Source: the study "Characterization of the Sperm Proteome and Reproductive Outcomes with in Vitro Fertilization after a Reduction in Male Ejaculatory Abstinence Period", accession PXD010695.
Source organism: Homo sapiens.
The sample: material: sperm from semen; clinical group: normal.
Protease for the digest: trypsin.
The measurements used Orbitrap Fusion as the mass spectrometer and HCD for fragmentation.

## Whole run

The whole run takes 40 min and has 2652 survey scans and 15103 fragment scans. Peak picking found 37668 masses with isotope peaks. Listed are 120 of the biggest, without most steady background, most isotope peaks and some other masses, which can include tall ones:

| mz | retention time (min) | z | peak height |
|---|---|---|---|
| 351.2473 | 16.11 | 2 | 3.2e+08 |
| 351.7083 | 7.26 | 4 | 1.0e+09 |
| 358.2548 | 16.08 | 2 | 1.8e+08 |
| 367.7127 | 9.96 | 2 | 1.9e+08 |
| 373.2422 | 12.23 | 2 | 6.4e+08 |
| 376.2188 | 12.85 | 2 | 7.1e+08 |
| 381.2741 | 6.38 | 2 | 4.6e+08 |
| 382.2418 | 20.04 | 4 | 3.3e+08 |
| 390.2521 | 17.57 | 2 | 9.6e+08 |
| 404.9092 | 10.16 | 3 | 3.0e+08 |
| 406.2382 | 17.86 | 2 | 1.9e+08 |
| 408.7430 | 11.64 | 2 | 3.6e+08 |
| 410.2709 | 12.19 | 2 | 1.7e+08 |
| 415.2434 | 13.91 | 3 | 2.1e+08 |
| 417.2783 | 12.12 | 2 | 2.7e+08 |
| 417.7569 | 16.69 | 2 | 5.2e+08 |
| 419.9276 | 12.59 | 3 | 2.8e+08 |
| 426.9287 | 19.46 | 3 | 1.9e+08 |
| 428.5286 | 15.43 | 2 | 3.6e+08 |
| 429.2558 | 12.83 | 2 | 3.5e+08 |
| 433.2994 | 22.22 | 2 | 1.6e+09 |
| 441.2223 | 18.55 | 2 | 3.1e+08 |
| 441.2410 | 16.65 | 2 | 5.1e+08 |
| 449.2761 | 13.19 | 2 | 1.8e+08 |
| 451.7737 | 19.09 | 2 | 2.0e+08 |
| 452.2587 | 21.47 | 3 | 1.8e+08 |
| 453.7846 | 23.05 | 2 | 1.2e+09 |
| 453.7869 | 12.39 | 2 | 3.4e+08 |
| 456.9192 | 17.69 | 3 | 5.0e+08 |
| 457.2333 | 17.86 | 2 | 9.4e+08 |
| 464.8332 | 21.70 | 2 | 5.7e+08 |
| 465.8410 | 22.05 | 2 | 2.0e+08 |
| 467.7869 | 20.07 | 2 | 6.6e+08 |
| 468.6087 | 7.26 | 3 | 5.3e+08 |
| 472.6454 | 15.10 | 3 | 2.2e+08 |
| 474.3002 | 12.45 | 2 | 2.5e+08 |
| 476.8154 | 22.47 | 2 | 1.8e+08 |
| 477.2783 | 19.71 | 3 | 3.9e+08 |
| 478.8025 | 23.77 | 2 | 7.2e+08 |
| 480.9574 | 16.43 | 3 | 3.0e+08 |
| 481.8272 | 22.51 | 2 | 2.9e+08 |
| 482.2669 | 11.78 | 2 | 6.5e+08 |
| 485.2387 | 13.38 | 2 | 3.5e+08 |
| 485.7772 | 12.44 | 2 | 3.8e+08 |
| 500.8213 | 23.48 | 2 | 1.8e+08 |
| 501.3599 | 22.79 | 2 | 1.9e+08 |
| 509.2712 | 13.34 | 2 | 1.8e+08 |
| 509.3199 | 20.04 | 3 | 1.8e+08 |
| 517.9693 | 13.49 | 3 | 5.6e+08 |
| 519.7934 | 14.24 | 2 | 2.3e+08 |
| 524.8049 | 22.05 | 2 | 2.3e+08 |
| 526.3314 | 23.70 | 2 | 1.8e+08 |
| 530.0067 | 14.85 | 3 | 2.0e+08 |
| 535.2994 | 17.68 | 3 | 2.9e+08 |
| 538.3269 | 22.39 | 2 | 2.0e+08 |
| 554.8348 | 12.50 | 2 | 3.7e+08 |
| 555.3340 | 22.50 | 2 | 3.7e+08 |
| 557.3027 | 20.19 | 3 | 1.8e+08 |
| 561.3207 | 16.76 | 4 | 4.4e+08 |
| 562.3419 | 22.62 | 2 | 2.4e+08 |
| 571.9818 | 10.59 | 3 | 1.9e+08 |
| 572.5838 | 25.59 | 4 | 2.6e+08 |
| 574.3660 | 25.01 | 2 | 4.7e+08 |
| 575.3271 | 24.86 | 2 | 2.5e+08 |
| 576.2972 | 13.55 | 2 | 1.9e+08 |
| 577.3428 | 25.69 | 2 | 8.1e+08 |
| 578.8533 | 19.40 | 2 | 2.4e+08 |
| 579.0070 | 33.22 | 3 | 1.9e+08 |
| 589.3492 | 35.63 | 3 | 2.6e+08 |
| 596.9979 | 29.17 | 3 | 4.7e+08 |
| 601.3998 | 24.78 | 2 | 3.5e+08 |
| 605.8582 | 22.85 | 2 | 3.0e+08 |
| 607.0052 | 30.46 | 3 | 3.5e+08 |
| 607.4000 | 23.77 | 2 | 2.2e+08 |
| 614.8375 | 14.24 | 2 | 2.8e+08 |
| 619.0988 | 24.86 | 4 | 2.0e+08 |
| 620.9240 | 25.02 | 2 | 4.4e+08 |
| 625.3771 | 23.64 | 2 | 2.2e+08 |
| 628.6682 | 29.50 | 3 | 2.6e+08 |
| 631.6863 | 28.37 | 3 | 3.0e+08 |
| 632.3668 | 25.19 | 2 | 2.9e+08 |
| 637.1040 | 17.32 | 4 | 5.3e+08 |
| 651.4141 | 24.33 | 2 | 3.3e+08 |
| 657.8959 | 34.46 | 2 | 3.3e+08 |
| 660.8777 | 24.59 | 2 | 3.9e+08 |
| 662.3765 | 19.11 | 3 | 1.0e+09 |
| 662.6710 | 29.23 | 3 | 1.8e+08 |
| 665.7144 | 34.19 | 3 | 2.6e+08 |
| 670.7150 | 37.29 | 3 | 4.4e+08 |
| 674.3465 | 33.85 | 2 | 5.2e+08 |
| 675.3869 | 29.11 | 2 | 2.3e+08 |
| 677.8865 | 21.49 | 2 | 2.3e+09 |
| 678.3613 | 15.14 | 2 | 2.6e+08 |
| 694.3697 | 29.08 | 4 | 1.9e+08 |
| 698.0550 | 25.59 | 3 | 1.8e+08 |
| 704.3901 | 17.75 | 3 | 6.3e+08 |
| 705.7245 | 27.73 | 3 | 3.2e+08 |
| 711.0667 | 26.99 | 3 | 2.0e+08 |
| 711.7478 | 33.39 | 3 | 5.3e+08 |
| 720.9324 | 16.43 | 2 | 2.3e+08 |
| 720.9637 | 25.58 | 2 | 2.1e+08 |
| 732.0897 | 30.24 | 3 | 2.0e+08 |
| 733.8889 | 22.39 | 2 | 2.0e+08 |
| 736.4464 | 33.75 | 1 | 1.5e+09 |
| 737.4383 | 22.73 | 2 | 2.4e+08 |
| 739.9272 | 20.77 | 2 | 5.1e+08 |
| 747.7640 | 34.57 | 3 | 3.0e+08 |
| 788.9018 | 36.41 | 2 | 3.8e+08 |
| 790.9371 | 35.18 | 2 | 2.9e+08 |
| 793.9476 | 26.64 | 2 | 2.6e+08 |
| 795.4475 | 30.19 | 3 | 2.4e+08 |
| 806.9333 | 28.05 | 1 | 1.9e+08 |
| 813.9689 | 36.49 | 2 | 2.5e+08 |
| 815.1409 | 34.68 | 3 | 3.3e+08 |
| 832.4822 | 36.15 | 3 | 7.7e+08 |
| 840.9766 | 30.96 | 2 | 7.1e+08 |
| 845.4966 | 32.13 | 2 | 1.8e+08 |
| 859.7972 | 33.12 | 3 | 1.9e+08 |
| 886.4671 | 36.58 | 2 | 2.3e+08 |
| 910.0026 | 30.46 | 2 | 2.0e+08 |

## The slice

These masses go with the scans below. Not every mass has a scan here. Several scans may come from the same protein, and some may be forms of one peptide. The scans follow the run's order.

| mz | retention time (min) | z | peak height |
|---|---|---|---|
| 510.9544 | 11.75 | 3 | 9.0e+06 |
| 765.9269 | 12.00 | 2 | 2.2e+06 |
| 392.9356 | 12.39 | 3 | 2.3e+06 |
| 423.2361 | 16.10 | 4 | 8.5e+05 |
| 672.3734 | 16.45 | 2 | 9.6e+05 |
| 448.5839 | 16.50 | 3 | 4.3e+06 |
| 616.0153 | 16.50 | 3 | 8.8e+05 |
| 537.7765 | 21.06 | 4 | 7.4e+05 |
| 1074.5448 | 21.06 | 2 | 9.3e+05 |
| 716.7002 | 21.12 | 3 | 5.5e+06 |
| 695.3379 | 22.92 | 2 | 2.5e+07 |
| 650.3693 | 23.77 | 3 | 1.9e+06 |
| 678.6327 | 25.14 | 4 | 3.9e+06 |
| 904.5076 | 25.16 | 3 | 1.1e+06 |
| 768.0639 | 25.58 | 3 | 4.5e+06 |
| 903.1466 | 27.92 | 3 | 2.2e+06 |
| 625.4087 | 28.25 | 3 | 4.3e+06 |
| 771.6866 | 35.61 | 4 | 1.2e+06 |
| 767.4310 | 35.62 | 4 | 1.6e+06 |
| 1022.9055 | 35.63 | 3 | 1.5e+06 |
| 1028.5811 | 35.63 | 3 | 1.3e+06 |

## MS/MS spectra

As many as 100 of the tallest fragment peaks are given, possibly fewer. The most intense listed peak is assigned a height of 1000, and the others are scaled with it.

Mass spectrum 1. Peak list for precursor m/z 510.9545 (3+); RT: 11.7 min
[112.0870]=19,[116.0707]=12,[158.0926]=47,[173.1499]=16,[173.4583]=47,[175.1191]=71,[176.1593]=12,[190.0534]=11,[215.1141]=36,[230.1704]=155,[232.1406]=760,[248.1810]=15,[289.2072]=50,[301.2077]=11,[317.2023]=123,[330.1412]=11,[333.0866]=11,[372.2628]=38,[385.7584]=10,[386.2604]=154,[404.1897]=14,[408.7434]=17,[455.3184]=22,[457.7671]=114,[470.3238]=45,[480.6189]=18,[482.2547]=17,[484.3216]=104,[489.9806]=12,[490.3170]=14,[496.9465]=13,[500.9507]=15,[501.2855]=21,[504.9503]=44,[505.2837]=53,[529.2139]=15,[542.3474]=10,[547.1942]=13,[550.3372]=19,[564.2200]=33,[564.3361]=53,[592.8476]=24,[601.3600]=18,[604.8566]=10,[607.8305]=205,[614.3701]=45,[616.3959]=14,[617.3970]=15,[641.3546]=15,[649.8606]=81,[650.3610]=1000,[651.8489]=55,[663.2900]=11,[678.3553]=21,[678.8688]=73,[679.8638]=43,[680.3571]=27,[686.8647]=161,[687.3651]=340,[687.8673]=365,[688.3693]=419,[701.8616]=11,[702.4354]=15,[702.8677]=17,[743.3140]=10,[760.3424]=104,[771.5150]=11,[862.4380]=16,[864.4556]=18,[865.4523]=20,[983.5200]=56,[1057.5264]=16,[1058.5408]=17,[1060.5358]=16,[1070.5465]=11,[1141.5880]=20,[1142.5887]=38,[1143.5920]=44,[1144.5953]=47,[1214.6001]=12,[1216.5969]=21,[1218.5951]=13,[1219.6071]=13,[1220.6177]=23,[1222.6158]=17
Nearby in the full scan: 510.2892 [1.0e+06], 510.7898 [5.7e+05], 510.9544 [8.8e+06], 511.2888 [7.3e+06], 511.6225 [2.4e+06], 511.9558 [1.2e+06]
Fragment matches:
- y1, 175.1191
- y2, 232.1406
- y4, 404.1897
- y5, 564.2200
- y6, 663.2900
- y7, 760.3424
- y9(2+), 607.8305
- b1, 317.2023
- b3, 771.5150
- b3(2+), 386.2604
- b5(2+), 484.3216
- b6(2+), 564.3361
- b7(2+), 592.8476
- b8(2+), 650.3610
- b9(2+), 678.8688
- y1-NH3, 158.0926
- y2-NH3, 215.1141
- y3-NH3, 330.1412
- y5-NH3, 547.1942
- y7-NH3, 743.3140
- b8-H2O(2+), 641.3546
- a1, 289.2072
- prec-H2O(3+), 504.9503
- prec-NH3(3+), 505.2837
- int C(+57.02)GN(+0.98), 333.0866
- int PK(+229.16), 455.3184
- imm(R-NH3), 112.0870
- intact tag, 230.1704
Match: (+229.16)-SPK(+229.16)PVC(+57.02)GN(+0.98)GR - firm, 99%

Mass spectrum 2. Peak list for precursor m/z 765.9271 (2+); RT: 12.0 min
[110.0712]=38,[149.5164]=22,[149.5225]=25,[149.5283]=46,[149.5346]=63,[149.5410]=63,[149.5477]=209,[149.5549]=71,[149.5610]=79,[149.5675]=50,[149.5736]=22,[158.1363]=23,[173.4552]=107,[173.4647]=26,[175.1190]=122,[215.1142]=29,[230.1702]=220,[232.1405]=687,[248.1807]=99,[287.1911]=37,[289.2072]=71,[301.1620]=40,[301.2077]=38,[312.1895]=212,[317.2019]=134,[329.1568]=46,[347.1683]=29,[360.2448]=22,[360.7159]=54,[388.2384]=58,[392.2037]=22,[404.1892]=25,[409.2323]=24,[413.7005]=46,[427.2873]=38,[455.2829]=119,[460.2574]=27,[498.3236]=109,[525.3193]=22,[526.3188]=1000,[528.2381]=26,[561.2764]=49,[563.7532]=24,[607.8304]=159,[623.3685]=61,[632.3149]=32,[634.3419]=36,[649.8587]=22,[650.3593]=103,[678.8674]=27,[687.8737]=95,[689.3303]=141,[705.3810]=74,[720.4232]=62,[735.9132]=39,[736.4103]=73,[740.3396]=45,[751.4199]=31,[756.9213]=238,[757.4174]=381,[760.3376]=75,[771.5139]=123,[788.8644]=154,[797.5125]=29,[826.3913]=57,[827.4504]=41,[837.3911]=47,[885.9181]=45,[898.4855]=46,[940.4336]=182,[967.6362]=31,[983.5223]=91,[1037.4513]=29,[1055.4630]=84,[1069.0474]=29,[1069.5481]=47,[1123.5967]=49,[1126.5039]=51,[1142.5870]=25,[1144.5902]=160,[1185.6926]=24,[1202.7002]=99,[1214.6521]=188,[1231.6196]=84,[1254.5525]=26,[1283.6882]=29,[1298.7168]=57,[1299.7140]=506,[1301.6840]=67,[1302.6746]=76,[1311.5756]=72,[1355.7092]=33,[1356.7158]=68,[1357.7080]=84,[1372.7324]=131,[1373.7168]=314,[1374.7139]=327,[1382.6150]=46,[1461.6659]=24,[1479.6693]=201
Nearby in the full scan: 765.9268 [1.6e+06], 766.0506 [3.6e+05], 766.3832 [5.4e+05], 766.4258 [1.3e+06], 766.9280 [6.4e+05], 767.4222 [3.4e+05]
Same neutral mass as scan 1, in a different charge state and at about the same time. Recurring here: scan 1's b3, b8(2+), b9(2+), y1, y2, y4, y7 and y9(2+).
Fragment matches:
- y1, 175.1190
- y2, 232.1405
- y3, 347.1683
- y4, 404.1892
- y7, 760.3376
- y9, 1214.6521
- y9(2+), 607.8304
- b1, 317.2019
- b3, 771.5139
- b5, 967.6362
- b8, 1299.7140
- b8(2+), 650.3593
- b9(2+), 678.8674
- y2-NH3, 215.1142
- y3-H2O, 329.1568
- a1, 289.2072
- prec-H2O(2+), 756.9213
- prec-NH3(2+), 757.4174
- intact tag, 230.1702
Match: (+229.16)-SPK(+229.16)PVC(+57.02)GN(+0.98)GR - firm, 99%

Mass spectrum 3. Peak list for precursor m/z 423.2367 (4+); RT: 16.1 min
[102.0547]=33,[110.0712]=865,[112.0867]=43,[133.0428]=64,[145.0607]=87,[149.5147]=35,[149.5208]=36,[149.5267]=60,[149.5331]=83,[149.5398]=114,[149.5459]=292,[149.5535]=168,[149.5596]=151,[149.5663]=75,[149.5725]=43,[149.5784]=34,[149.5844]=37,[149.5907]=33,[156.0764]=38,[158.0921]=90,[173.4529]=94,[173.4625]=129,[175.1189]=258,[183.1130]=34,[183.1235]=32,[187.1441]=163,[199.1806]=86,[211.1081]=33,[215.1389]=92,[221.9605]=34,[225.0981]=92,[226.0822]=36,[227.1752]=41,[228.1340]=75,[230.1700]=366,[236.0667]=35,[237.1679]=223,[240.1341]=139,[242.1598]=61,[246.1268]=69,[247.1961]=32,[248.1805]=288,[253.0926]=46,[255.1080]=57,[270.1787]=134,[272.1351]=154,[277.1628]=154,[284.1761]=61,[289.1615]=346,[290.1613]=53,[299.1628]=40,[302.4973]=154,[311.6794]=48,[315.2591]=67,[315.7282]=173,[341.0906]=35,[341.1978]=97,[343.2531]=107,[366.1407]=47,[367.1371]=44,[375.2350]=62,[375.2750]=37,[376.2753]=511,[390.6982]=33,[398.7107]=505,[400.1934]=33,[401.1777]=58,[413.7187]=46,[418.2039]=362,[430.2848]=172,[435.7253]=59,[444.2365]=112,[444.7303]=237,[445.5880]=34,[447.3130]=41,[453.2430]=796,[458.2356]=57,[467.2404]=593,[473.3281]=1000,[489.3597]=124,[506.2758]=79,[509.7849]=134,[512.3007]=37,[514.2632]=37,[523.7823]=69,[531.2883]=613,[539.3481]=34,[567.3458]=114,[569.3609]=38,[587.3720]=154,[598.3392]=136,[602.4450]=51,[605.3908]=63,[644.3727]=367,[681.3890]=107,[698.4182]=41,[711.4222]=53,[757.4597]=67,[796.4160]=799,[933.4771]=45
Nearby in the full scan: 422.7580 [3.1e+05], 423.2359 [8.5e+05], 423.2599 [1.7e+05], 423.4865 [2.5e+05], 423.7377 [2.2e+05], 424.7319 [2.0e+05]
Fragment matches:
- y1, 175.1189
- y2, 289.1615
- y3, 418.2039
- y4, 531.2883
- y5, 644.3727
- y6, 757.4597
- b1, 343.2531
- b2, 430.2848
- b3, 567.3458
- b3(2+), 284.1761
- b4, 681.3890
- b4(2+), 341.1978
- b5, 796.4160
- b5(2+), 398.7107
- b6, 933.4771
- b6(2+), 467.2404
- b7(2+), 523.7823
- y1-NH3, 158.0921
- y2-NH3, 272.1351
- y3-H2O, 400.1934
- y3-NH3, 401.1777
- y4-NH3, 514.2632
- b6-H2O(2+), 458.2356
- a1, 315.2591
- a3, 539.3481
- int IL-CO, 199.1806
- int SH, 225.0981
- int IL, 227.1752
- int DH, 253.0926
- int HND, 367.1371
- imm(E), 102.0547
- imm(H), 110.0712
- imm(R-NH3), 112.0867
- intact tag, 230.1700
Match: (+229.16)-LSHNDHILIENR - firm, 99%

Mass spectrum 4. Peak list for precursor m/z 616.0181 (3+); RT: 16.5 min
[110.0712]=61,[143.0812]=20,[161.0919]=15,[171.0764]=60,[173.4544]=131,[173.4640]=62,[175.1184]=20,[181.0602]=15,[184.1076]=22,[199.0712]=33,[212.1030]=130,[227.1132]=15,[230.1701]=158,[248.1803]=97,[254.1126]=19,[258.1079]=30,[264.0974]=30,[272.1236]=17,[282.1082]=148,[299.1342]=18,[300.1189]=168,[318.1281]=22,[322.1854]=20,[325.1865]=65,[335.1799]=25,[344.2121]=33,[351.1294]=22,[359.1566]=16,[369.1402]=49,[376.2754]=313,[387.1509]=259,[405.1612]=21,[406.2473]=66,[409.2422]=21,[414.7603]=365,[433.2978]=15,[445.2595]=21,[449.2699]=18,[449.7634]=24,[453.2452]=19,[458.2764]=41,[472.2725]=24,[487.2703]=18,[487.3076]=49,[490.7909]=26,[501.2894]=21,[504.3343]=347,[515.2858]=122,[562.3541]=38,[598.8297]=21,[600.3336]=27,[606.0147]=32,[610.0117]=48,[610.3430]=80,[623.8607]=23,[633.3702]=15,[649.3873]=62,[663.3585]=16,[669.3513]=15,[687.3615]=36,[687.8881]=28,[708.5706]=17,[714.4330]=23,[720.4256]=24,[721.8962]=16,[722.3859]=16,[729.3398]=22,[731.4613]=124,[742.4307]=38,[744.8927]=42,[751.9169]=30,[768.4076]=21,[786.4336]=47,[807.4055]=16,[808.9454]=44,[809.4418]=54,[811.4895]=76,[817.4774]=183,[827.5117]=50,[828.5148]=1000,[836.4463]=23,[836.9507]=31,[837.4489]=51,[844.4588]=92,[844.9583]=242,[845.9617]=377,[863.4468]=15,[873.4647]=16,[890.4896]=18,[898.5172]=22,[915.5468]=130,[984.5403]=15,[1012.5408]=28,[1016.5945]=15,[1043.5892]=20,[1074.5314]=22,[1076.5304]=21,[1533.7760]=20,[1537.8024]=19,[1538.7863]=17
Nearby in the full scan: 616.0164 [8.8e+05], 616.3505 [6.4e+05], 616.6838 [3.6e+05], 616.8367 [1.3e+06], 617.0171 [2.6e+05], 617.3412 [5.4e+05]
Fragment matches:
- y1, 376.2754
- y2, 562.3541
- y3, 649.3873
- y4, 720.4256
- y5, 817.4774
- y5(2+), 409.2422
- y9(2+), 623.8607
- y10(2+), 687.8881
- y11(2+), 751.9169
- b1, 344.2121
- b2, 472.2725
- b3, 600.3336
- b4, 687.3615
- b5, 786.4336
- b6, 873.4647
- b7(2+), 515.2858
- y7-NH3, 1043.5892
- b4-H2O, 669.3513
- b7-NH3, 1012.5408
- prec-H2O(3+), 610.0117
- prec-NH3(3+), 610.3430
- intact tag, 230.1701
Match: (+229.16)-NQQSVSRPASWK(+229.16) - firm, 99%

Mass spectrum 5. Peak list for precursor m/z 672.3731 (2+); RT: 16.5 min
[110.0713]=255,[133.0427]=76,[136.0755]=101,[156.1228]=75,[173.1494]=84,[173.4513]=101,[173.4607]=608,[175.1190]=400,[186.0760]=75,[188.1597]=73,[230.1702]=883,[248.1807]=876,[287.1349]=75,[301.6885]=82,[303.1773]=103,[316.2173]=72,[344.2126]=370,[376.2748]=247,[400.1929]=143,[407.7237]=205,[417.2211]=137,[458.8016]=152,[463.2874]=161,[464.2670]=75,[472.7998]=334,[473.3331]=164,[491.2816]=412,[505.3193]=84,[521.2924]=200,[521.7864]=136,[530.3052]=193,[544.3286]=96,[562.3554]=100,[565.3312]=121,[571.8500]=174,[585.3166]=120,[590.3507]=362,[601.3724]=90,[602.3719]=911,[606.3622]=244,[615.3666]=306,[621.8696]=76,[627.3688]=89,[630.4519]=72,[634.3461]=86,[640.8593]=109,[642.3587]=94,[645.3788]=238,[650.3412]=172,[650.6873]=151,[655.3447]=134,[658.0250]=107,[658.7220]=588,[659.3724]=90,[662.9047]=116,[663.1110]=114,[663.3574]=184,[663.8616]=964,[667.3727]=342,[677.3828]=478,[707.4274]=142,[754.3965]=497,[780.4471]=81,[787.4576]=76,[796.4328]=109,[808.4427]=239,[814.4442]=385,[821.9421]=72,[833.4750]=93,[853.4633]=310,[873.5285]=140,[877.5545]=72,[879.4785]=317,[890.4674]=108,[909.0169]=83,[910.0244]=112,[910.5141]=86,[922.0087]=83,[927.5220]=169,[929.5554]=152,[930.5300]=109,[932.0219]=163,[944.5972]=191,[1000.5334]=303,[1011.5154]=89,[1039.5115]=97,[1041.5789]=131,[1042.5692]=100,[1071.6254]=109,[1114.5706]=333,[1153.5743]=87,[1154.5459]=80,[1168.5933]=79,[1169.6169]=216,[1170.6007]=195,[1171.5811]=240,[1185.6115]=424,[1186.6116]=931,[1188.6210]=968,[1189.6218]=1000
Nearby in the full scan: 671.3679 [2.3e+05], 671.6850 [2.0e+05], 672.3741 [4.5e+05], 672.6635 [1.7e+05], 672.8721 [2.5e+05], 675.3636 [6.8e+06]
Fragment matches:
- y1, 175.1190
- y2, 303.1773
- y3, 417.2211
- y4, 530.3052
- y6, 754.3965
- y7, 853.4633
- y8, 1000.5334
- b1, 344.2126
- b2, 491.2816
- b3, 590.3507
- b4, 677.3828
- b5, 814.4442
- b5(2+), 407.7237
- b6, 927.5220
- b6(2+), 464.2670
- b7, 1041.5789
- b7(2+), 521.2924
- b8, 1169.6169
- b8(2+), 585.3166
- y3-NH3, 400.1929
- y5-NH3, 650.3412
- b4-H2O, 659.3724
- b5-H2O, 796.4328
- a1, 316.2173
- a2, 463.2874
- a3, 562.3554
- prec-NH3(2+), 663.8616
- imm(H), 110.0713
- intact tag, 230.1702
Match: (+229.16)-NFVSHLNQR - firm, 99%

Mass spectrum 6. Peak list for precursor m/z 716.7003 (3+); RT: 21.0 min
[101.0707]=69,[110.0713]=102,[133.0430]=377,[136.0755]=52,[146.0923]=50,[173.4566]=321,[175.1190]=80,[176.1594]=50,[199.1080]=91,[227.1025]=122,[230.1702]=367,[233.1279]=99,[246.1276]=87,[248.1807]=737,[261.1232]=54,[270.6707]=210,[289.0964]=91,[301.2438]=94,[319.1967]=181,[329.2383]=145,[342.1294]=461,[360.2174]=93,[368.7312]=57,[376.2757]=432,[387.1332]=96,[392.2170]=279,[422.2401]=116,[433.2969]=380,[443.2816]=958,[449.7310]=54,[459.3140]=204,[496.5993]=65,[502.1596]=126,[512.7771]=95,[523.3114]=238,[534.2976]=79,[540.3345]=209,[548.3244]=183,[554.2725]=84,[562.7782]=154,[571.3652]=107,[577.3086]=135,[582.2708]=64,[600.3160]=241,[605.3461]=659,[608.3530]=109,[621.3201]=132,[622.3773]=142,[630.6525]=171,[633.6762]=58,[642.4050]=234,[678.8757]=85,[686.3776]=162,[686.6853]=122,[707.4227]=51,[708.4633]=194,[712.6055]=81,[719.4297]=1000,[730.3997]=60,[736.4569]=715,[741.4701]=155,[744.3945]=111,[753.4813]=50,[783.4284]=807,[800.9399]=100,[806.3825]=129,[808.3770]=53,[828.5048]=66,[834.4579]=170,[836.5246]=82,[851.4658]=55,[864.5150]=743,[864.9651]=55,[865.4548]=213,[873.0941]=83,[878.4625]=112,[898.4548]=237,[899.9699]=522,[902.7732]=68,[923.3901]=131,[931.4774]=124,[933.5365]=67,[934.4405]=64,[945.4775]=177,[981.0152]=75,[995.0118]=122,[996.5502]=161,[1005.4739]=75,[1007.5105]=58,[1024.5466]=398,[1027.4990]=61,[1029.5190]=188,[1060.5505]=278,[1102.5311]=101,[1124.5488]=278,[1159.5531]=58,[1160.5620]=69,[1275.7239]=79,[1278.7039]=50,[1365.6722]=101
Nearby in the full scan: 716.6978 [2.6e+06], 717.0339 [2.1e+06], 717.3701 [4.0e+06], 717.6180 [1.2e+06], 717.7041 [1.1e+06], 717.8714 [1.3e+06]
Fragment matches:
- y1, 376.2757
- y2, 523.3114
- y3, 686.3776
- y4, 783.4284
- y4(2+), 392.2170
- y5, 898.4548
- y5(2+), 449.7310
- y6, 1027.4990
- y7, 1124.5488
- y7(2+), 562.7782
- b1, 329.2383
- b2, 443.2816
- b3, 540.3345
- b5, 736.4569
- b6, 864.5150
- b7, 1024.5466
- b10, 1365.6722
- y2-CH4SO, 459.3140
- y3-CH4SO, 622.3773
- y4-CH4SO(2+), 360.2174
- y5-CH4SO, 834.4579
- y7-CH4SO, 1060.5505
- b5-NH3, 719.4297
- b7-NH3, 1007.5105
- a1, 301.2438
- a5, 708.4633
- a6, 836.5246
- a7, 996.5502
- int PED, 342.1294
- int C(+57.02)PE, 387.1332
- int PPVQ, 422.2401
- int C(+57.02)PED, 502.1596
- int PPVQC(+57.02), 582.2708
- imm(Q), 101.0707
- imm(C(cam)), 133.0430
- imm(Y), 136.0755
- intact tag, 230.1702
Match: (+229.16)-VNPPVQC(+57.02)PEDPYM(+15.99)K(+229.16) - firm, 99%

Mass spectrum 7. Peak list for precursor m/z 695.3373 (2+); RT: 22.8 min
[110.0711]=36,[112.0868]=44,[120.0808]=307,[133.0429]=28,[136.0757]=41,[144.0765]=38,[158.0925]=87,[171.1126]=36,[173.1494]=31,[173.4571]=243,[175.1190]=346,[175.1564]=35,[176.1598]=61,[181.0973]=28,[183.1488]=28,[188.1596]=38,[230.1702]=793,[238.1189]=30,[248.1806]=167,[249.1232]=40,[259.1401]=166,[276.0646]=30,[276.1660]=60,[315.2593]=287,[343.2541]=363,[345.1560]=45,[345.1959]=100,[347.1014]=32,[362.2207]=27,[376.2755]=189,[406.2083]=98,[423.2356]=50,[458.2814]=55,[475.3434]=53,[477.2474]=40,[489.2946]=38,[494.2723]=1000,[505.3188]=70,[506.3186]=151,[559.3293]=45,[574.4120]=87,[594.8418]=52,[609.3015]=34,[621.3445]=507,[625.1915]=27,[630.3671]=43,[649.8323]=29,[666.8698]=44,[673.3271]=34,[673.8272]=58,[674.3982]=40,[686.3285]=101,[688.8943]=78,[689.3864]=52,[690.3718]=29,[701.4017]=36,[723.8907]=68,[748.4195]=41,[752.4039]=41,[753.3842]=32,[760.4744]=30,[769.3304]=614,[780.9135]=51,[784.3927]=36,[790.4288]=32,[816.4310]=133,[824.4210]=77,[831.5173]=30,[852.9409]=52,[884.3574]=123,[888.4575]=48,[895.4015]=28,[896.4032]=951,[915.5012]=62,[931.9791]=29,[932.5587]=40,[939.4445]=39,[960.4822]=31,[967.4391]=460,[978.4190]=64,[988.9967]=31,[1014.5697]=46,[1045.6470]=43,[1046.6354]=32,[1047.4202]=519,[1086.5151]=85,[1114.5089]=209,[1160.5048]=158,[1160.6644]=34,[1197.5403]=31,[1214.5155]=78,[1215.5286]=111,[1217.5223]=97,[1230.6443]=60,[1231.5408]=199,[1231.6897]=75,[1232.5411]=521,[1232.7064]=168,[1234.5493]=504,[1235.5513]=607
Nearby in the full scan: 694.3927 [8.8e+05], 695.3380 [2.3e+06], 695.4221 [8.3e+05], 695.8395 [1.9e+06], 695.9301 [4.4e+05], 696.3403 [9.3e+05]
Fragment matches:
- y1, 175.1190
- y2, 276.1660
- y3, 423.2356
- y4, 494.2723
- y5, 609.3015
- y6, 769.3304
- y7, 884.3574
- y8, 1047.4202
- b1, 343.2541
- b2, 506.3186
- b3, 621.3445
- b5, 896.4032
- b6, 967.4391
- b7, 1114.5089
- y1-NH3, 158.0925
- y2-NH3, 259.1401
- y3-NH3, 406.2083
- y4-NH3, 477.2474
- b8-H2O, 1197.5403
- a1, 315.2593
- a6, 939.4445
- a7, 1086.5151
- prec-H2O(2+), 686.3285
- int FT, 249.1232
- int DC(+57.02), 276.0646
- int C(+57.02)DA, 347.1014
- imm(R-NH3), 112.0868
- imm(F), 120.0808
- imm(C(cam)), 133.0429
- imm(Y), 136.0757
- intact tag, 230.1702
Match: (+229.16)-IYDC(+57.02)DAFTR - firm, 99%

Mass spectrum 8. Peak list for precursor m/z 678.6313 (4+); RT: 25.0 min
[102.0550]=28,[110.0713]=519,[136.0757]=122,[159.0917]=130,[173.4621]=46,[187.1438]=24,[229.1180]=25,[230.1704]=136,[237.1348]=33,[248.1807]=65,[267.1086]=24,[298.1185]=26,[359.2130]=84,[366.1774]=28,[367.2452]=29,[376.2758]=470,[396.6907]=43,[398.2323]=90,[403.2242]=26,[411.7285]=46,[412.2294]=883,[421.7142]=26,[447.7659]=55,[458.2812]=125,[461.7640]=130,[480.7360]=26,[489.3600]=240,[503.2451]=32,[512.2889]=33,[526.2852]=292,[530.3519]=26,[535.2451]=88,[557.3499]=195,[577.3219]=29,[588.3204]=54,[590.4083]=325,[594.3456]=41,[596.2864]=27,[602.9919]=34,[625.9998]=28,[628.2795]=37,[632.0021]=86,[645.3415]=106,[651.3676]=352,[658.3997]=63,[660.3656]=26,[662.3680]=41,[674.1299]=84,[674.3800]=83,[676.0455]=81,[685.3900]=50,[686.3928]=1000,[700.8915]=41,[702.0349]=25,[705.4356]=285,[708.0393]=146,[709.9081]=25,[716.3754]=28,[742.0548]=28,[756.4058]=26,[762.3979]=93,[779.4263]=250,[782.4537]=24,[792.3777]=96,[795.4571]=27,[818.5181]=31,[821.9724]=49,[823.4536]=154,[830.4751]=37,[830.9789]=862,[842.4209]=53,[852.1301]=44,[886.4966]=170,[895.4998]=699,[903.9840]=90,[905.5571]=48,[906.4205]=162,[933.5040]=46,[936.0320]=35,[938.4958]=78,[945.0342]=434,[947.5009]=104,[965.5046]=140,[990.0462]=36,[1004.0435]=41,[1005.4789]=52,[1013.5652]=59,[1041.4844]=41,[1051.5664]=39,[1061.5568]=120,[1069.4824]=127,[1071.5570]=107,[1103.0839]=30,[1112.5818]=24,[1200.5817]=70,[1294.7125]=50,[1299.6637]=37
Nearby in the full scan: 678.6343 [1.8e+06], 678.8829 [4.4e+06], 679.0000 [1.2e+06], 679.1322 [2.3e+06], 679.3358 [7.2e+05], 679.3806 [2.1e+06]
Fragment matches:
- y1, 376.2758
- y2, 489.3600
- y3, 590.4083
- y4, 705.4356
- y5, 818.5181
- y6, 905.5571
- y9, 1294.7125
- y11(2+), 782.4537
- y12(2+), 830.9789
- y13(2+), 895.4998
- y14(2+), 945.0342
- y15(2+), 1013.5652
- y15(3+), 676.0455
- b1, 359.2130
- b2, 458.2812
- b3, 557.3499
- b4, 686.3928
- b5, 823.4536
- b5(2+), 412.2294
- b6(2+), 461.7640
- b7, 1051.5664
- b7(2+), 526.2852
- b13(2+), 903.9840
- b13(3+), 602.9919
- b14(2+), 947.5009
- b14(3+), 632.0021
- b15(2+), 1004.0435
- b16(2+), 1061.5568
- b16(3+), 708.0393
- y12-H2O(2+), 821.9724
- y13-H2O(2+), 886.4966
- y14-H2O(2+), 936.0320
- b5-H2O(2+), 403.2242
- b10-NH3(2+), 700.8915
- b14-H2O(2+), 938.4958
- b17-H2O(2+), 1103.0839
- a4, 658.3997
- a5, 795.4571
- prec-H2O(4+), 674.1299
- prec-NH3(4+), 674.3800
- int VE, 229.1180
- int HV, 237.1348
- int EH, 267.1086
- int VEH, 366.1774
- int PLR, 367.2452
- int PLRPYE, 756.4058
- imm(E), 102.0550
- imm(H), 110.0713
- imm(Y), 136.0757
- intact tag, 230.1704
Match: (+229.16)-EVVEHVEPLRPYESLDTLK(+229.16) - firm, 99%

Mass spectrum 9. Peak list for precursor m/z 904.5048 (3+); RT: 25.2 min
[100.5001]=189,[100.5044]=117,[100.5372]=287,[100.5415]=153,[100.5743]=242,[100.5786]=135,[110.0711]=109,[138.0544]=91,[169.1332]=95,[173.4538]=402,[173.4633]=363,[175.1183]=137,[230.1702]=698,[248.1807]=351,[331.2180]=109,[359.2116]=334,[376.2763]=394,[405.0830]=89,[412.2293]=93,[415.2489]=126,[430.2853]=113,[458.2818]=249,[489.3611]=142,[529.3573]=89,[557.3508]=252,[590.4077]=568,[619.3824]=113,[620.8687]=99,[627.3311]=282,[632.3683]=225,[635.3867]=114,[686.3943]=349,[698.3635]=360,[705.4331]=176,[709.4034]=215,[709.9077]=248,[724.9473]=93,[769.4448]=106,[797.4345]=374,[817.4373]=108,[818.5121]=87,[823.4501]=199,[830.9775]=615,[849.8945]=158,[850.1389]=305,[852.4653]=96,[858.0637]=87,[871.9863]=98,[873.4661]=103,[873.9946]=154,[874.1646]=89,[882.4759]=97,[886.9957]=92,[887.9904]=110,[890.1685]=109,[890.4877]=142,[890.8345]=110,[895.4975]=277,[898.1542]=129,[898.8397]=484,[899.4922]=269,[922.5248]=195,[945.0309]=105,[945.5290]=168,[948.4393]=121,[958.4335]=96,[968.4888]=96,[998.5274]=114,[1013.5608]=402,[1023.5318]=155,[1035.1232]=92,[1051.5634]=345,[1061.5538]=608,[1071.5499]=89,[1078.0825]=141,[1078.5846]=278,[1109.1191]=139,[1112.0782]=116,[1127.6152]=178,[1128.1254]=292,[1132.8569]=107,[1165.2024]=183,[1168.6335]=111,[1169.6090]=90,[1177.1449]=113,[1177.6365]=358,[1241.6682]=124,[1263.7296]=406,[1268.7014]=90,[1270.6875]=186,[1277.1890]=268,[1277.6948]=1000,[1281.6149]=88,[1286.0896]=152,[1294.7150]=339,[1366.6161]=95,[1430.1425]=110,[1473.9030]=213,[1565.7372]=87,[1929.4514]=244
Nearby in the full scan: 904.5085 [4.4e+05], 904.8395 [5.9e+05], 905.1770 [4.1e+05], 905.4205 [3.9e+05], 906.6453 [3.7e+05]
Same neutral mass as scan 8, in a different charge state and at about the same time. Shared peaks include scan 8's y3, y4, y5, y9, y12(2+), y13(2+), y14(2+) and y15(2+).
Fragment matches:
- y1, 376.2763
- y2, 489.3611
- y3, 590.4077
- y4, 705.4331
- y5, 818.5121
- y9, 1294.7150
- y12(2+), 830.9775
- y13(2+), 895.4975
- y14(2+), 945.0309
- y15(2+), 1013.5608
- y16(2+), 1078.0825
- y17(2+), 1127.6152
- y18(2+), 1177.1449
- b1, 359.2116
- b2, 458.2818
- b3, 557.3508
- b4, 686.3943
- b5, 823.4501
- b5(2+), 412.2293
- b6, 922.5248
- b7, 1051.5634
- b10(2+), 709.4034
- b16(2+), 1061.5538
- b17(2+), 1112.0782
- y9-NH3, 1277.6948
- a1, 331.2180
- a2, 430.2853
- a3, 529.3573
- prec-NH3(3+), 898.8397
- imm(H), 110.0711
- intact tag, 230.1702
- b10(2+) isotope, 709.9077
- y14(2+) isotope, 945.5290
- y16(2+) isotope, 1078.5846
- y17(2+) isotope, 1128.1254
Match: (+229.16)-EVVEHVEPLRPYESLDTLK(+229.16) - firm, 99%

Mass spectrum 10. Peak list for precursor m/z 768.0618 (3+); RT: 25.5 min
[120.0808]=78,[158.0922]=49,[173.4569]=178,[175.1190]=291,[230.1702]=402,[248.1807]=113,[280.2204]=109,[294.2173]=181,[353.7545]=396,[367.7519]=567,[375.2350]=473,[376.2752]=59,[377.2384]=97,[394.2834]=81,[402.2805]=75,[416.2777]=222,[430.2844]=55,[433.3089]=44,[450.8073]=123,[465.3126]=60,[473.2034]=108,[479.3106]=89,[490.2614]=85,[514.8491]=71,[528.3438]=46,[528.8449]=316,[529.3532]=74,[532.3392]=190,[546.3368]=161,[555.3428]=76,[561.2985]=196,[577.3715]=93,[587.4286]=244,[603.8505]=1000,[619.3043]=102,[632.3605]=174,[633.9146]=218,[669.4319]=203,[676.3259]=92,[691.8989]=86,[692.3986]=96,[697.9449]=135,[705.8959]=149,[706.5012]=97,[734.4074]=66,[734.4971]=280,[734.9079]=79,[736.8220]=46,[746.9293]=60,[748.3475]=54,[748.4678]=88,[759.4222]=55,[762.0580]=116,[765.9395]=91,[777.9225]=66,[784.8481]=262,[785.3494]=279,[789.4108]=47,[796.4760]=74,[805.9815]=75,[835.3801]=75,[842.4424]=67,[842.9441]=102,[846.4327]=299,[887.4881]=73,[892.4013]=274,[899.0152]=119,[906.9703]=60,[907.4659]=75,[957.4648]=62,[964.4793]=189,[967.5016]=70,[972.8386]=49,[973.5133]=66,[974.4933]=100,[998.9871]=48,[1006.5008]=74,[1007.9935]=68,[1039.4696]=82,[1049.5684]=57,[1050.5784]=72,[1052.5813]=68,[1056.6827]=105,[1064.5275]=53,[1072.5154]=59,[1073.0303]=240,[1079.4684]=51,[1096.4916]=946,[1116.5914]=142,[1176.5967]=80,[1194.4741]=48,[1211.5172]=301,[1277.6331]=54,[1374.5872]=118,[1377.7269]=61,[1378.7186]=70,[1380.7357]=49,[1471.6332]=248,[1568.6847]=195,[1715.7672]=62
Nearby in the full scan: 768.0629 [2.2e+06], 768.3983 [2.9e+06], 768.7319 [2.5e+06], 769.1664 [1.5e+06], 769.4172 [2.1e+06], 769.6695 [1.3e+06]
Fragment matches:
- y1, 175.1190
- y3, 375.2350
- y4, 490.2614
- y5, 619.3043
- y6, 748.3475
- y7, 835.3801
- y8, 892.4013
- y9, 1039.4696
- y10, 1096.4916
- y11, 1211.5172
- y12, 1374.5872
- y13, 1471.6332
- y14, 1568.6847
- y14(2+), 784.8481
- y15, 1715.7672
- b1, 587.4286
- b1(2+), 294.2173
- b2, 734.4971
- b2(2+), 367.7519
- b3(2+), 416.2777
- b5(2+), 546.3368
- b6(2+), 603.8505
- b7(2+), 632.3605
- b8(2+), 705.8959
- b9(2+), 734.4074
- b10(2+), 777.9225
- b11(2+), 842.4424
- b12(2+), 906.9703
- b13(2+), 964.4793
- b14(2+), 1007.9935
- b15(2+), 1064.5275
- y1-NH3, 158.0922
- y10-NH3, 1079.4684
- b14-H2O(2+), 998.9871
- a2, 706.5012
- prec-H2O(3+), 762.0580
- int PPYN(+0.98), 473.2034
- imm(F), 120.0808
- intact tag, 230.1702
- b9(2+) isotope, 734.9079
- y14(2+) isotope, 785.3494
- b11(2+) isotope, 842.9441
- b12(2+) isotope, 907.4659
Match: (+229.16)-K(+229.16)FPPYN(+0.98)GFGSEEDSLR - firm, 99%

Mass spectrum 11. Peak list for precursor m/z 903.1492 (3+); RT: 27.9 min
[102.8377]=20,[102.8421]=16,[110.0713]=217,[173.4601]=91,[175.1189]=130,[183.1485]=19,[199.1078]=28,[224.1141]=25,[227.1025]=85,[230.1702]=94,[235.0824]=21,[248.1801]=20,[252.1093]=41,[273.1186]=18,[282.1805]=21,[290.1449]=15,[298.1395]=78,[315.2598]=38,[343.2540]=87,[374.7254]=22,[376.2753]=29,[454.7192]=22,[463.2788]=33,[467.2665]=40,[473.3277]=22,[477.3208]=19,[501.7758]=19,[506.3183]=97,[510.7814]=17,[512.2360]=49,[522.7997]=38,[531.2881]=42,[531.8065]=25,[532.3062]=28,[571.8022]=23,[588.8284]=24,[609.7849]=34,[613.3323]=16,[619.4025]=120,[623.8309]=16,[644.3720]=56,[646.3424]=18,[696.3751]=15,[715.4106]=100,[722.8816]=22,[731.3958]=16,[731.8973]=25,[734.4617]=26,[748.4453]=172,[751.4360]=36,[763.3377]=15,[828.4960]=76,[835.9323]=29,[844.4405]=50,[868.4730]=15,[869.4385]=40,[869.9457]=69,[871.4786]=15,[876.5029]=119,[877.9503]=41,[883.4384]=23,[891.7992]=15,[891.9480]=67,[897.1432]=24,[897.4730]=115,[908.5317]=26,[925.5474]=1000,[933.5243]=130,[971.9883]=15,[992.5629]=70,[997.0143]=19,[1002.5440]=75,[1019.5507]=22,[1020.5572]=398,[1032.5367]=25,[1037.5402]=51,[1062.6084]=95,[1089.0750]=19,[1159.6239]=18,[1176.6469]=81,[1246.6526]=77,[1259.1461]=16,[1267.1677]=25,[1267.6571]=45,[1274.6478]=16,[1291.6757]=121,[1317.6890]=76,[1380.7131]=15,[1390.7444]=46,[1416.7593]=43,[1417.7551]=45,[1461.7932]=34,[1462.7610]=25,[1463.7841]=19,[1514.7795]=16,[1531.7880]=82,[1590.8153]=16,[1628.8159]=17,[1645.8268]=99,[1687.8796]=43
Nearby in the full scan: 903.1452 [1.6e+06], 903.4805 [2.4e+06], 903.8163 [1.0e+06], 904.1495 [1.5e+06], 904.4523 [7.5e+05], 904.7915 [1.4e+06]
Fragment matches:
- y1, 175.1189
- y2, 290.1449
- y4, 531.2881
- y5, 644.3720
- y6, 715.4106
- y7, 828.4960
- y8, 925.5474
- y8(2+), 463.2788
- y9, 1062.6084
- y9(2+), 531.8065
- y10, 1176.6469
- y10(2+), 588.8284
- y11, 1291.6757
- y11(2+), 646.3424
- y12, 1390.7444
- y13, 1461.7932
- y13(2+), 731.3958
- y14, 1590.8153
- y15, 1687.8796
- y15(2+), 844.4405
- b1, 343.2540
- b2, 506.3183
- b3, 619.4025
- b4, 748.4453
- b5, 876.5029
- b6, 933.5243
- b7, 1020.5572
- b9, 1246.6526
- b10, 1317.6890
- b11, 1416.7593
- b12, 1531.7880
- b13, 1645.8268
- b14(2+), 891.9480
- b16(2+), 997.0143
- b17(2+), 1032.5367
- b18(2+), 1089.0750
- b21(2+), 1267.1677
- y2-NH3, 273.1186
- y9-H2O(2+), 522.7997
- y10-NH3, 1159.6239
- y11-NH3, 1274.6478
- y13-NH3(2+), 722.8816
- y15-NH3(2+), 835.9323
- y18-NH3(2+), 971.9883
- b7-H2O, 1002.5440
- b13-NH3, 1628.8159
- b14-NH3(2+), 883.4384
- a1, 315.2598
- a7, 992.5629
- prec-H2O(3+), 897.1432
- prec-NH3(3+), 897.4730
- int PE-CO, 199.1078
- int NH-CO, 224.1141
- int PE, 227.1025
- int NH, 252.1093
- int PLA, 282.1805
- int PEA, 298.1395
- int PEAVD, 512.2360
- imm(H), 110.0713
- intact tag, 230.1702
- y9(2+) isotope, 532.3062
- y13(2+) isotope, 731.8973
- b11 isotope, 1417.7551
Match: (+229.16)-LYLEQGSPEAVDNHPLALQLDR - firm, 99%

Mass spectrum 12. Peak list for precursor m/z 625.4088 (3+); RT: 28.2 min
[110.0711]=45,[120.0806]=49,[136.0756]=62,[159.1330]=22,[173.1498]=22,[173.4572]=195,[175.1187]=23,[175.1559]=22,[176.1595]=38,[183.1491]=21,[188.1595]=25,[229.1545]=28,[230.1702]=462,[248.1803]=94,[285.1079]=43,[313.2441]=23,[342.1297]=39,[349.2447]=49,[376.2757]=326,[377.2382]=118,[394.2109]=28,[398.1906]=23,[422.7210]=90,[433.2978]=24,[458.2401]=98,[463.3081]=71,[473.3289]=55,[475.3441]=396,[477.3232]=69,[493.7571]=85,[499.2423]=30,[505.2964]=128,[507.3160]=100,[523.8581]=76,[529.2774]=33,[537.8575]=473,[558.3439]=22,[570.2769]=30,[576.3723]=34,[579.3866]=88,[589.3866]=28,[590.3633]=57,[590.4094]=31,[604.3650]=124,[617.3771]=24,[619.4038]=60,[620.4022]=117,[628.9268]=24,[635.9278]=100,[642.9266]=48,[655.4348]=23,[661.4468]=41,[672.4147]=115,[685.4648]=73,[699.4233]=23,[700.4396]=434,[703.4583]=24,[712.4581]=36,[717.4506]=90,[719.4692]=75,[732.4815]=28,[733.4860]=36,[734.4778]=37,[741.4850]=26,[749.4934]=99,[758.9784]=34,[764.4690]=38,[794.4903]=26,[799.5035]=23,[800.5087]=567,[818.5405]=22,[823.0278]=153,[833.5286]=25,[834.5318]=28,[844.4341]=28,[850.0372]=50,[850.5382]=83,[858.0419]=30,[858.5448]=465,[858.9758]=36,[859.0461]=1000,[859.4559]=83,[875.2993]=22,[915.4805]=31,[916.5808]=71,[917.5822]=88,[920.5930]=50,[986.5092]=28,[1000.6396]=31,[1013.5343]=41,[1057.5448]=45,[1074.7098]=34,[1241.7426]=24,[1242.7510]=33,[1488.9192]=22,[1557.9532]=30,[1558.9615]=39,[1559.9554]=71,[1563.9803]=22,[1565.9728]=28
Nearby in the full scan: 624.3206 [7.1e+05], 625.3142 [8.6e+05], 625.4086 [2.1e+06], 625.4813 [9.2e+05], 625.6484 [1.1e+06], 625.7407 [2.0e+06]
Fragment matches:
- y1, 376.2757
- y2, 475.3441
- y4, 703.4583
- y5, 800.5087
- y6(2+), 579.3866
- y7(2+), 635.9278
- y8(2+), 685.4648
- y9(2+), 749.4934
- b1, 377.2382
- b2, 505.2964
- b3, 604.3650
- b4, 717.4506
- b5, 1074.7098
- b5(2+), 537.8575
- b7(2+), 642.9266
- b8(2+), 700.4396
- a1, 349.2447
- a3, 576.3723
- prec-H2O(3+), 619.4038
- imm(F), 120.0806
- intact tag, 230.1702
Match: (+229.16)-FQVLK(+229.16)PLDVK(+229.16) - firm, 99%

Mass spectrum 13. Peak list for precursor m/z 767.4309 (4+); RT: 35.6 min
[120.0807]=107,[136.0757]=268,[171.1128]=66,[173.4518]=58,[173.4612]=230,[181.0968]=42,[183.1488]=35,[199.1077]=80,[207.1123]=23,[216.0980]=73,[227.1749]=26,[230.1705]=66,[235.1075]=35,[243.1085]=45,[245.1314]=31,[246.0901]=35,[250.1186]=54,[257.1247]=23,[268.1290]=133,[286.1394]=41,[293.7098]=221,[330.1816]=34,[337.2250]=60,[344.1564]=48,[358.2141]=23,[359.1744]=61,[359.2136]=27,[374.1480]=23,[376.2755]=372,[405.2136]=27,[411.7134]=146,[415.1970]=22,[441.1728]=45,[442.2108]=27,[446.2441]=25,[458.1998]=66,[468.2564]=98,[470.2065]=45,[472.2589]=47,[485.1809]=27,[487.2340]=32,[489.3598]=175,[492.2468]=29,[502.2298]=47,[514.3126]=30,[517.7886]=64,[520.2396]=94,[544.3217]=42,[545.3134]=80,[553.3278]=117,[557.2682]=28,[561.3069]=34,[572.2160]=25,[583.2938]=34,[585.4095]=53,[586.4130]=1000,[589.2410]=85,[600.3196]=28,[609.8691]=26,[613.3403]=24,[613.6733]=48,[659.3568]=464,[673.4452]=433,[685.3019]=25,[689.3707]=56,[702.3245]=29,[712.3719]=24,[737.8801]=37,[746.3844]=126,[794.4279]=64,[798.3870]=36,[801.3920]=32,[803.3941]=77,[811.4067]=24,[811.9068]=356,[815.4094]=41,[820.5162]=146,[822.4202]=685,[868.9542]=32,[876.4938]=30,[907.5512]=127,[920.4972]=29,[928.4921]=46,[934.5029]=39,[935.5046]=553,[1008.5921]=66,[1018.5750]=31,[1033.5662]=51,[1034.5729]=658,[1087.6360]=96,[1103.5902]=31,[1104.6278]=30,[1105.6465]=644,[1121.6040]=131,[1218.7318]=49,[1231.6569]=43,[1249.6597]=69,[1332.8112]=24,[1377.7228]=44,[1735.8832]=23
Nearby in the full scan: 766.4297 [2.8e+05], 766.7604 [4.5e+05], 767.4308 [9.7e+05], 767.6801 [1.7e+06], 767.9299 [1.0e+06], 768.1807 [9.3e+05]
Fragment matches:
- y1, 376.2755
- y2, 489.3598
- y3, 586.4130
- y3(2+), 293.7098
- y4, 673.4452
- y4(2+), 337.2250
- y5, 820.5162
- y6, 907.5512
- y7, 1008.5921
- y8, 1105.6465
- y8(2+), 553.3278
- y9, 1218.7318
- y9(2+), 609.8691
- b1, 359.2136
- b2, 446.2441
- b3, 545.3134
- b4, 659.3568
- b5, 822.4202
- b6, 935.5046
- b7, 1034.5729
- b8, 1121.6040
- b9, 1249.6597
- b10, 1377.7228
- b13, 1735.8832
- y8-H2O, 1087.6360
- y8-H2O(2+), 544.3217
- b8-H2O, 1103.5902
- b9-H2O, 1231.6569
- a5, 794.4279
- int PT-CO, 171.1128
- int PT-H2O, 181.0968
- int PT, 199.1077
- int SF-CO, 207.1123
- int SQ, 216.0980
- int LL, 227.1749
- int SF, 235.1075
- int QN, 243.1085
- int ML, 245.1314
- int NM, 246.0901
- int QQ, 257.1247
- int PTS-H2O, 268.1290
- int PTS, 286.1394
- int SQQ, 344.1564
- int MLL, 358.2141
- int NML, 359.1744
- int QNM, 374.1480
- int SQQN, 458.1998
- int NMLL, 472.2589
- int QNML, 487.2340
- int PTSFS, 520.2396
- imm(F), 120.0807
- imm(Y), 136.0757
- intact tag, 230.1705
Match: (+229.16)-ESVNYLVSQQNMLLIPTSFSPLK(+229.16) - firm, 99%

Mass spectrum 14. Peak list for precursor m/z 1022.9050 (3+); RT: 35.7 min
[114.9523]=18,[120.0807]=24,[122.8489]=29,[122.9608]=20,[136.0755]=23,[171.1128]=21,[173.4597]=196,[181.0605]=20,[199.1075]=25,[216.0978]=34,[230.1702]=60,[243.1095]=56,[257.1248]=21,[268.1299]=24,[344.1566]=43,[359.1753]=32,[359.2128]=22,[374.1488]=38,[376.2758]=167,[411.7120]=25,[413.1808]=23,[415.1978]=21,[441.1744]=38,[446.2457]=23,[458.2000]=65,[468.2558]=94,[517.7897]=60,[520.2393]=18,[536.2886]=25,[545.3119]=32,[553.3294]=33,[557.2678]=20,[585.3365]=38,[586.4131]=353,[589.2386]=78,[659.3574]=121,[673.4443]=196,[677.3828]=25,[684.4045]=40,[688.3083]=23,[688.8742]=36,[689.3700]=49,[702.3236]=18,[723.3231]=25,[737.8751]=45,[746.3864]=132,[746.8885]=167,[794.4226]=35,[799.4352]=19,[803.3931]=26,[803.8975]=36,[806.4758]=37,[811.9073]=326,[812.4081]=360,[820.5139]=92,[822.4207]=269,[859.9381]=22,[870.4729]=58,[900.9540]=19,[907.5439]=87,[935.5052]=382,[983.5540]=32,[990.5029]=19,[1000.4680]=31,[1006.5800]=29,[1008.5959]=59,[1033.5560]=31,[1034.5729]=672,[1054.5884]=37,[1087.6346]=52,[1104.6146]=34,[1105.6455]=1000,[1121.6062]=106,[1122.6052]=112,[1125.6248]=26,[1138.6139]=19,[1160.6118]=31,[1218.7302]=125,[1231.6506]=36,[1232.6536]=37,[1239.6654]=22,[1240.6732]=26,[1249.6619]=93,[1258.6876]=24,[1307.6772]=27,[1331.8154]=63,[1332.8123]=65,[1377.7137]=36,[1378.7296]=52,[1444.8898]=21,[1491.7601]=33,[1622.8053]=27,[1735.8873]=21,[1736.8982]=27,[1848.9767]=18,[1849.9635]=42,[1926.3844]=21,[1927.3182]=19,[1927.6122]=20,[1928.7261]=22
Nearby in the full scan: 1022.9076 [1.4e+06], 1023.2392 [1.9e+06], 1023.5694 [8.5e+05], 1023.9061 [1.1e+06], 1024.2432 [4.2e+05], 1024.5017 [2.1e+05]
Same neutral mass as scan 13, in a different charge state and at about the same time. Shared peaks include scan 13's y3, y4, y5, y6, y7, y8, y8(2+) and y9.
Fragment matches:
- y1, 376.2758
- y3, 586.4131
- y4, 673.4443
- y5, 820.5139
- y6, 907.5439
- y7, 1008.5959
- y8, 1105.6455
- y8(2+), 553.3294
- y9, 1218.7302
- y10, 1331.8154
- y11, 1444.8898
- b1, 359.2128
- b2, 446.2457
- b3, 545.3119
- b4, 659.3574
- b5, 822.4207
- b6, 935.5052
- b7, 1034.5729
- b8, 1121.6062
- b9, 1249.6619
- b10, 1377.7137
- b11, 1491.7601
- b12, 1622.8053
- b13, 1735.8873
- b14, 1848.9767
- y8-H2O, 1087.6346
- b9-H2O, 1231.6506
- a5, 794.4226
- a7, 1006.5800
- int PT-CO, 171.1128
- int PT, 199.1075
- int SQ, 216.0978
- int QN, 243.1095
- int QQ, 257.1248
- int SQQ, 344.1566
- int NML, 359.1753
- int QNM, 374.1488
- int SQQN, 458.2000
- int PTSFS, 520.2393
- imm(F), 120.0807
- imm(Y), 136.0755
- intact tag, 230.1702
- b8 isotope, 1122.6052
- b9-H2O isotope, 1232.6536
- y10 isotope, 1332.8123
- b13 isotope, 1736.8982
Match: (+229.16)-ESVNYLVSQQNMLLIPTSFSPLK(+229.16) - firm, 99%

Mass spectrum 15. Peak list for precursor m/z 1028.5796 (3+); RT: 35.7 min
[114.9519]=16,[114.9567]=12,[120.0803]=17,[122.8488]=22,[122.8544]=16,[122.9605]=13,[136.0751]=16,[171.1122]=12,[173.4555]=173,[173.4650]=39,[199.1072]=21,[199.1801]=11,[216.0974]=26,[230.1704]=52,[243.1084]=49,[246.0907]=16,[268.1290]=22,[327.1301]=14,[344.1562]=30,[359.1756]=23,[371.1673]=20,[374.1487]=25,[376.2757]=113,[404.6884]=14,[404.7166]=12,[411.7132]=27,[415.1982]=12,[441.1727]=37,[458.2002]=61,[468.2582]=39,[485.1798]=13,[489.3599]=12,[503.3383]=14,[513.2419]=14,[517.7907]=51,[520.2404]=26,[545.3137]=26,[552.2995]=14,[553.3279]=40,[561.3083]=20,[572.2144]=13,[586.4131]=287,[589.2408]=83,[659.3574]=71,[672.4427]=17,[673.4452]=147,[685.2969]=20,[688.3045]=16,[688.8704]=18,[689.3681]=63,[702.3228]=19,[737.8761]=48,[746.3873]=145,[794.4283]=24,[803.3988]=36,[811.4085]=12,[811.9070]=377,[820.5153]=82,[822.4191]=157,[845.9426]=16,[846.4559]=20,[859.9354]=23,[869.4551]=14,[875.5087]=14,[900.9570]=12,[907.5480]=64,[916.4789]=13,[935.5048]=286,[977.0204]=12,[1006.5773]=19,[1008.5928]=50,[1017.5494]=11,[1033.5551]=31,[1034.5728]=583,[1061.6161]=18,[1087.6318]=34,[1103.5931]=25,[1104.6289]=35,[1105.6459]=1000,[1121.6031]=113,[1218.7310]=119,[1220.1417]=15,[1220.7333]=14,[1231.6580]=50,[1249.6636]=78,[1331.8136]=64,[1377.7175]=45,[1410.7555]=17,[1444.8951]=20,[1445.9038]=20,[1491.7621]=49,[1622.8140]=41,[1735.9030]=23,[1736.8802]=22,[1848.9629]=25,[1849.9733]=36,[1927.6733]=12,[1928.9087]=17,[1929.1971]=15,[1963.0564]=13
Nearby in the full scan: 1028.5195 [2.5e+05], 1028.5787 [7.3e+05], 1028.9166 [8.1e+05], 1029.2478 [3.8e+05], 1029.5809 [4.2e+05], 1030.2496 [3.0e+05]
Fragment matches:
- y1, 376.2757
- y2, 489.3599
- y3, 586.4131
- y4, 673.4452
- y5, 820.5153
- y6, 907.5480
- y7, 1008.5928
- y8, 1105.6459
- y8(2+), 553.3279
- y9, 1218.7310
- y10, 1331.8136
- y11, 1444.8951
- b3, 545.3137
- b4, 659.3574
- b5, 822.4191
- b6, 935.5048
- b7, 1034.5728
- b8, 1121.6031
- b9, 1249.6636
- b10, 1377.7175
- b11, 1491.7621
- y8-H2O, 1087.6318
- b7-NH3, 1017.5494
- b8-H2O, 1103.5931
- b9-H2O, 1231.6580
- a5, 794.4283
- a7, 1006.5773
- int PT-CO, 171.1122
- int PT, 199.1072
- int SQ, 216.0974
- int QN, 243.1084
- int SQQ, 344.1562
- int QQN, 371.1673
- int SQQN, 458.2002
- int PTSFS, 520.2404
- imm(F), 120.0803
- imm(Y), 136.0751
- intact tag, 230.1704
- y11 isotope, 1445.9038
Match: (+229.16)-ESVNYLVSQQNM(+15.99)LLIPTSFSPLK(+229.16) picked at isotope +1 - good, 90%

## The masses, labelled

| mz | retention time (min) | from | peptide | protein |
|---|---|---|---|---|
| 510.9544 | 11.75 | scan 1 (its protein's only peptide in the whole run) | (+229.16)-SPK(+229.16)PVC(+57.02)GN(+0.98)GR | ADAM32 (rests on one peptide) |
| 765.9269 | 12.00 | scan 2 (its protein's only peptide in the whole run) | (+229.16)-SPK(+229.16)PVC(+57.02)GN(+0.98)GR | ADAM32 (rests on one peptide) |
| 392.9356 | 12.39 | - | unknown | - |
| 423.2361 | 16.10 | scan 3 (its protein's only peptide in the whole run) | (+229.16)-LSHNDHILIENR | CT47A1 (rests on one peptide) |
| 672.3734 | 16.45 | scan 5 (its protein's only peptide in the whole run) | (+229.16)-NFVSHLNQR | RNF138 (rests on one peptide) |
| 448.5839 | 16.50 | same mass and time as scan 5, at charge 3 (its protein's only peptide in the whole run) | (+229.16)-NFVSHLNQR | RNF138 (rests on one peptide) |
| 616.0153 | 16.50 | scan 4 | (+229.16)-NQQSVSRPASWK(+229.16) | CFAP65 |
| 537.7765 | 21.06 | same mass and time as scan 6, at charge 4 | (+229.16)-VNPPVQC(+57.02)PEDPYM(+15.99)K(+229.16) | EFHC2 |
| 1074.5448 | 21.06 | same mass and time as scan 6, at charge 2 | (+229.16)-VNPPVQC(+57.02)PEDPYM(+15.99)K(+229.16) | EFHC2 |
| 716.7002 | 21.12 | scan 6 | (+229.16)-VNPPVQC(+57.02)PEDPYM(+15.99)K(+229.16) | EFHC2 |
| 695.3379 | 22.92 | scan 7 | (+229.16)-IYDC(+57.02)DAFTR | EFHC2 |
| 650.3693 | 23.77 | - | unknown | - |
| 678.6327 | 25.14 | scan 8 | (+229.16)-EVVEHVEPLRPYESLDTLK(+229.16) | EFHC2 |
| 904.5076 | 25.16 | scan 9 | (+229.16)-EVVEHVEPLRPYESLDTLK(+229.16) | EFHC2 |
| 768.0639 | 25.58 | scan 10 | (+229.16)-K(+229.16)FPPYN(+0.98)GFGSEEDSLR | EFHC2 |
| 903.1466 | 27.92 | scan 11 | (+229.16)-LYLEQGSPEAVDNHPLALQLDR | CFAP65 |
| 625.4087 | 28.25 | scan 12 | (+229.16)-FQVLK(+229.16)PLDVK(+229.16) | TRAPPC13 |
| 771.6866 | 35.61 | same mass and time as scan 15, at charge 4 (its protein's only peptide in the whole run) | (+229.16)-ESVNYLVSQQNM(+15.99)LLIPTSFSPLK(+229.16) picked at isotope +1 | NIPSNAP3A (rests on one peptide) |
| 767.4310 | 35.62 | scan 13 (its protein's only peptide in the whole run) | (+229.16)-ESVNYLVSQQNMLLIPTSFSPLK(+229.16) | NIPSNAP3A (rests on one peptide) |
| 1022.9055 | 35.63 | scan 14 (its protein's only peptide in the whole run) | (+229.16)-ESVNYLVSQQNMLLIPTSFSPLK(+229.16) | NIPSNAP3A (rests on one peptide) |
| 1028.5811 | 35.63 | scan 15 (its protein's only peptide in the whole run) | (+229.16)-ESVNYLVSQQNM(+15.99)LLIPTSFSPLK(+229.16) picked at isotope +1 | NIPSNAP3A (rests on one peptide) |

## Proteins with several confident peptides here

- Scans 4 and 11: 2 peptides of Cilia- and flagella-associated protein 65 (CFAP65, Q6ZU64). These scans cover residues 1028-1049 and 1580-1591 of its 1925 residues.
- Scans 6, 7, 8, 9 and 10: 4 peptides of EF-hand domain-containing family member C2 (EFHC2, Q5JST6). These scans cover residues 167-175, 185-198, 202-220 and 390-405 of its 749 residues.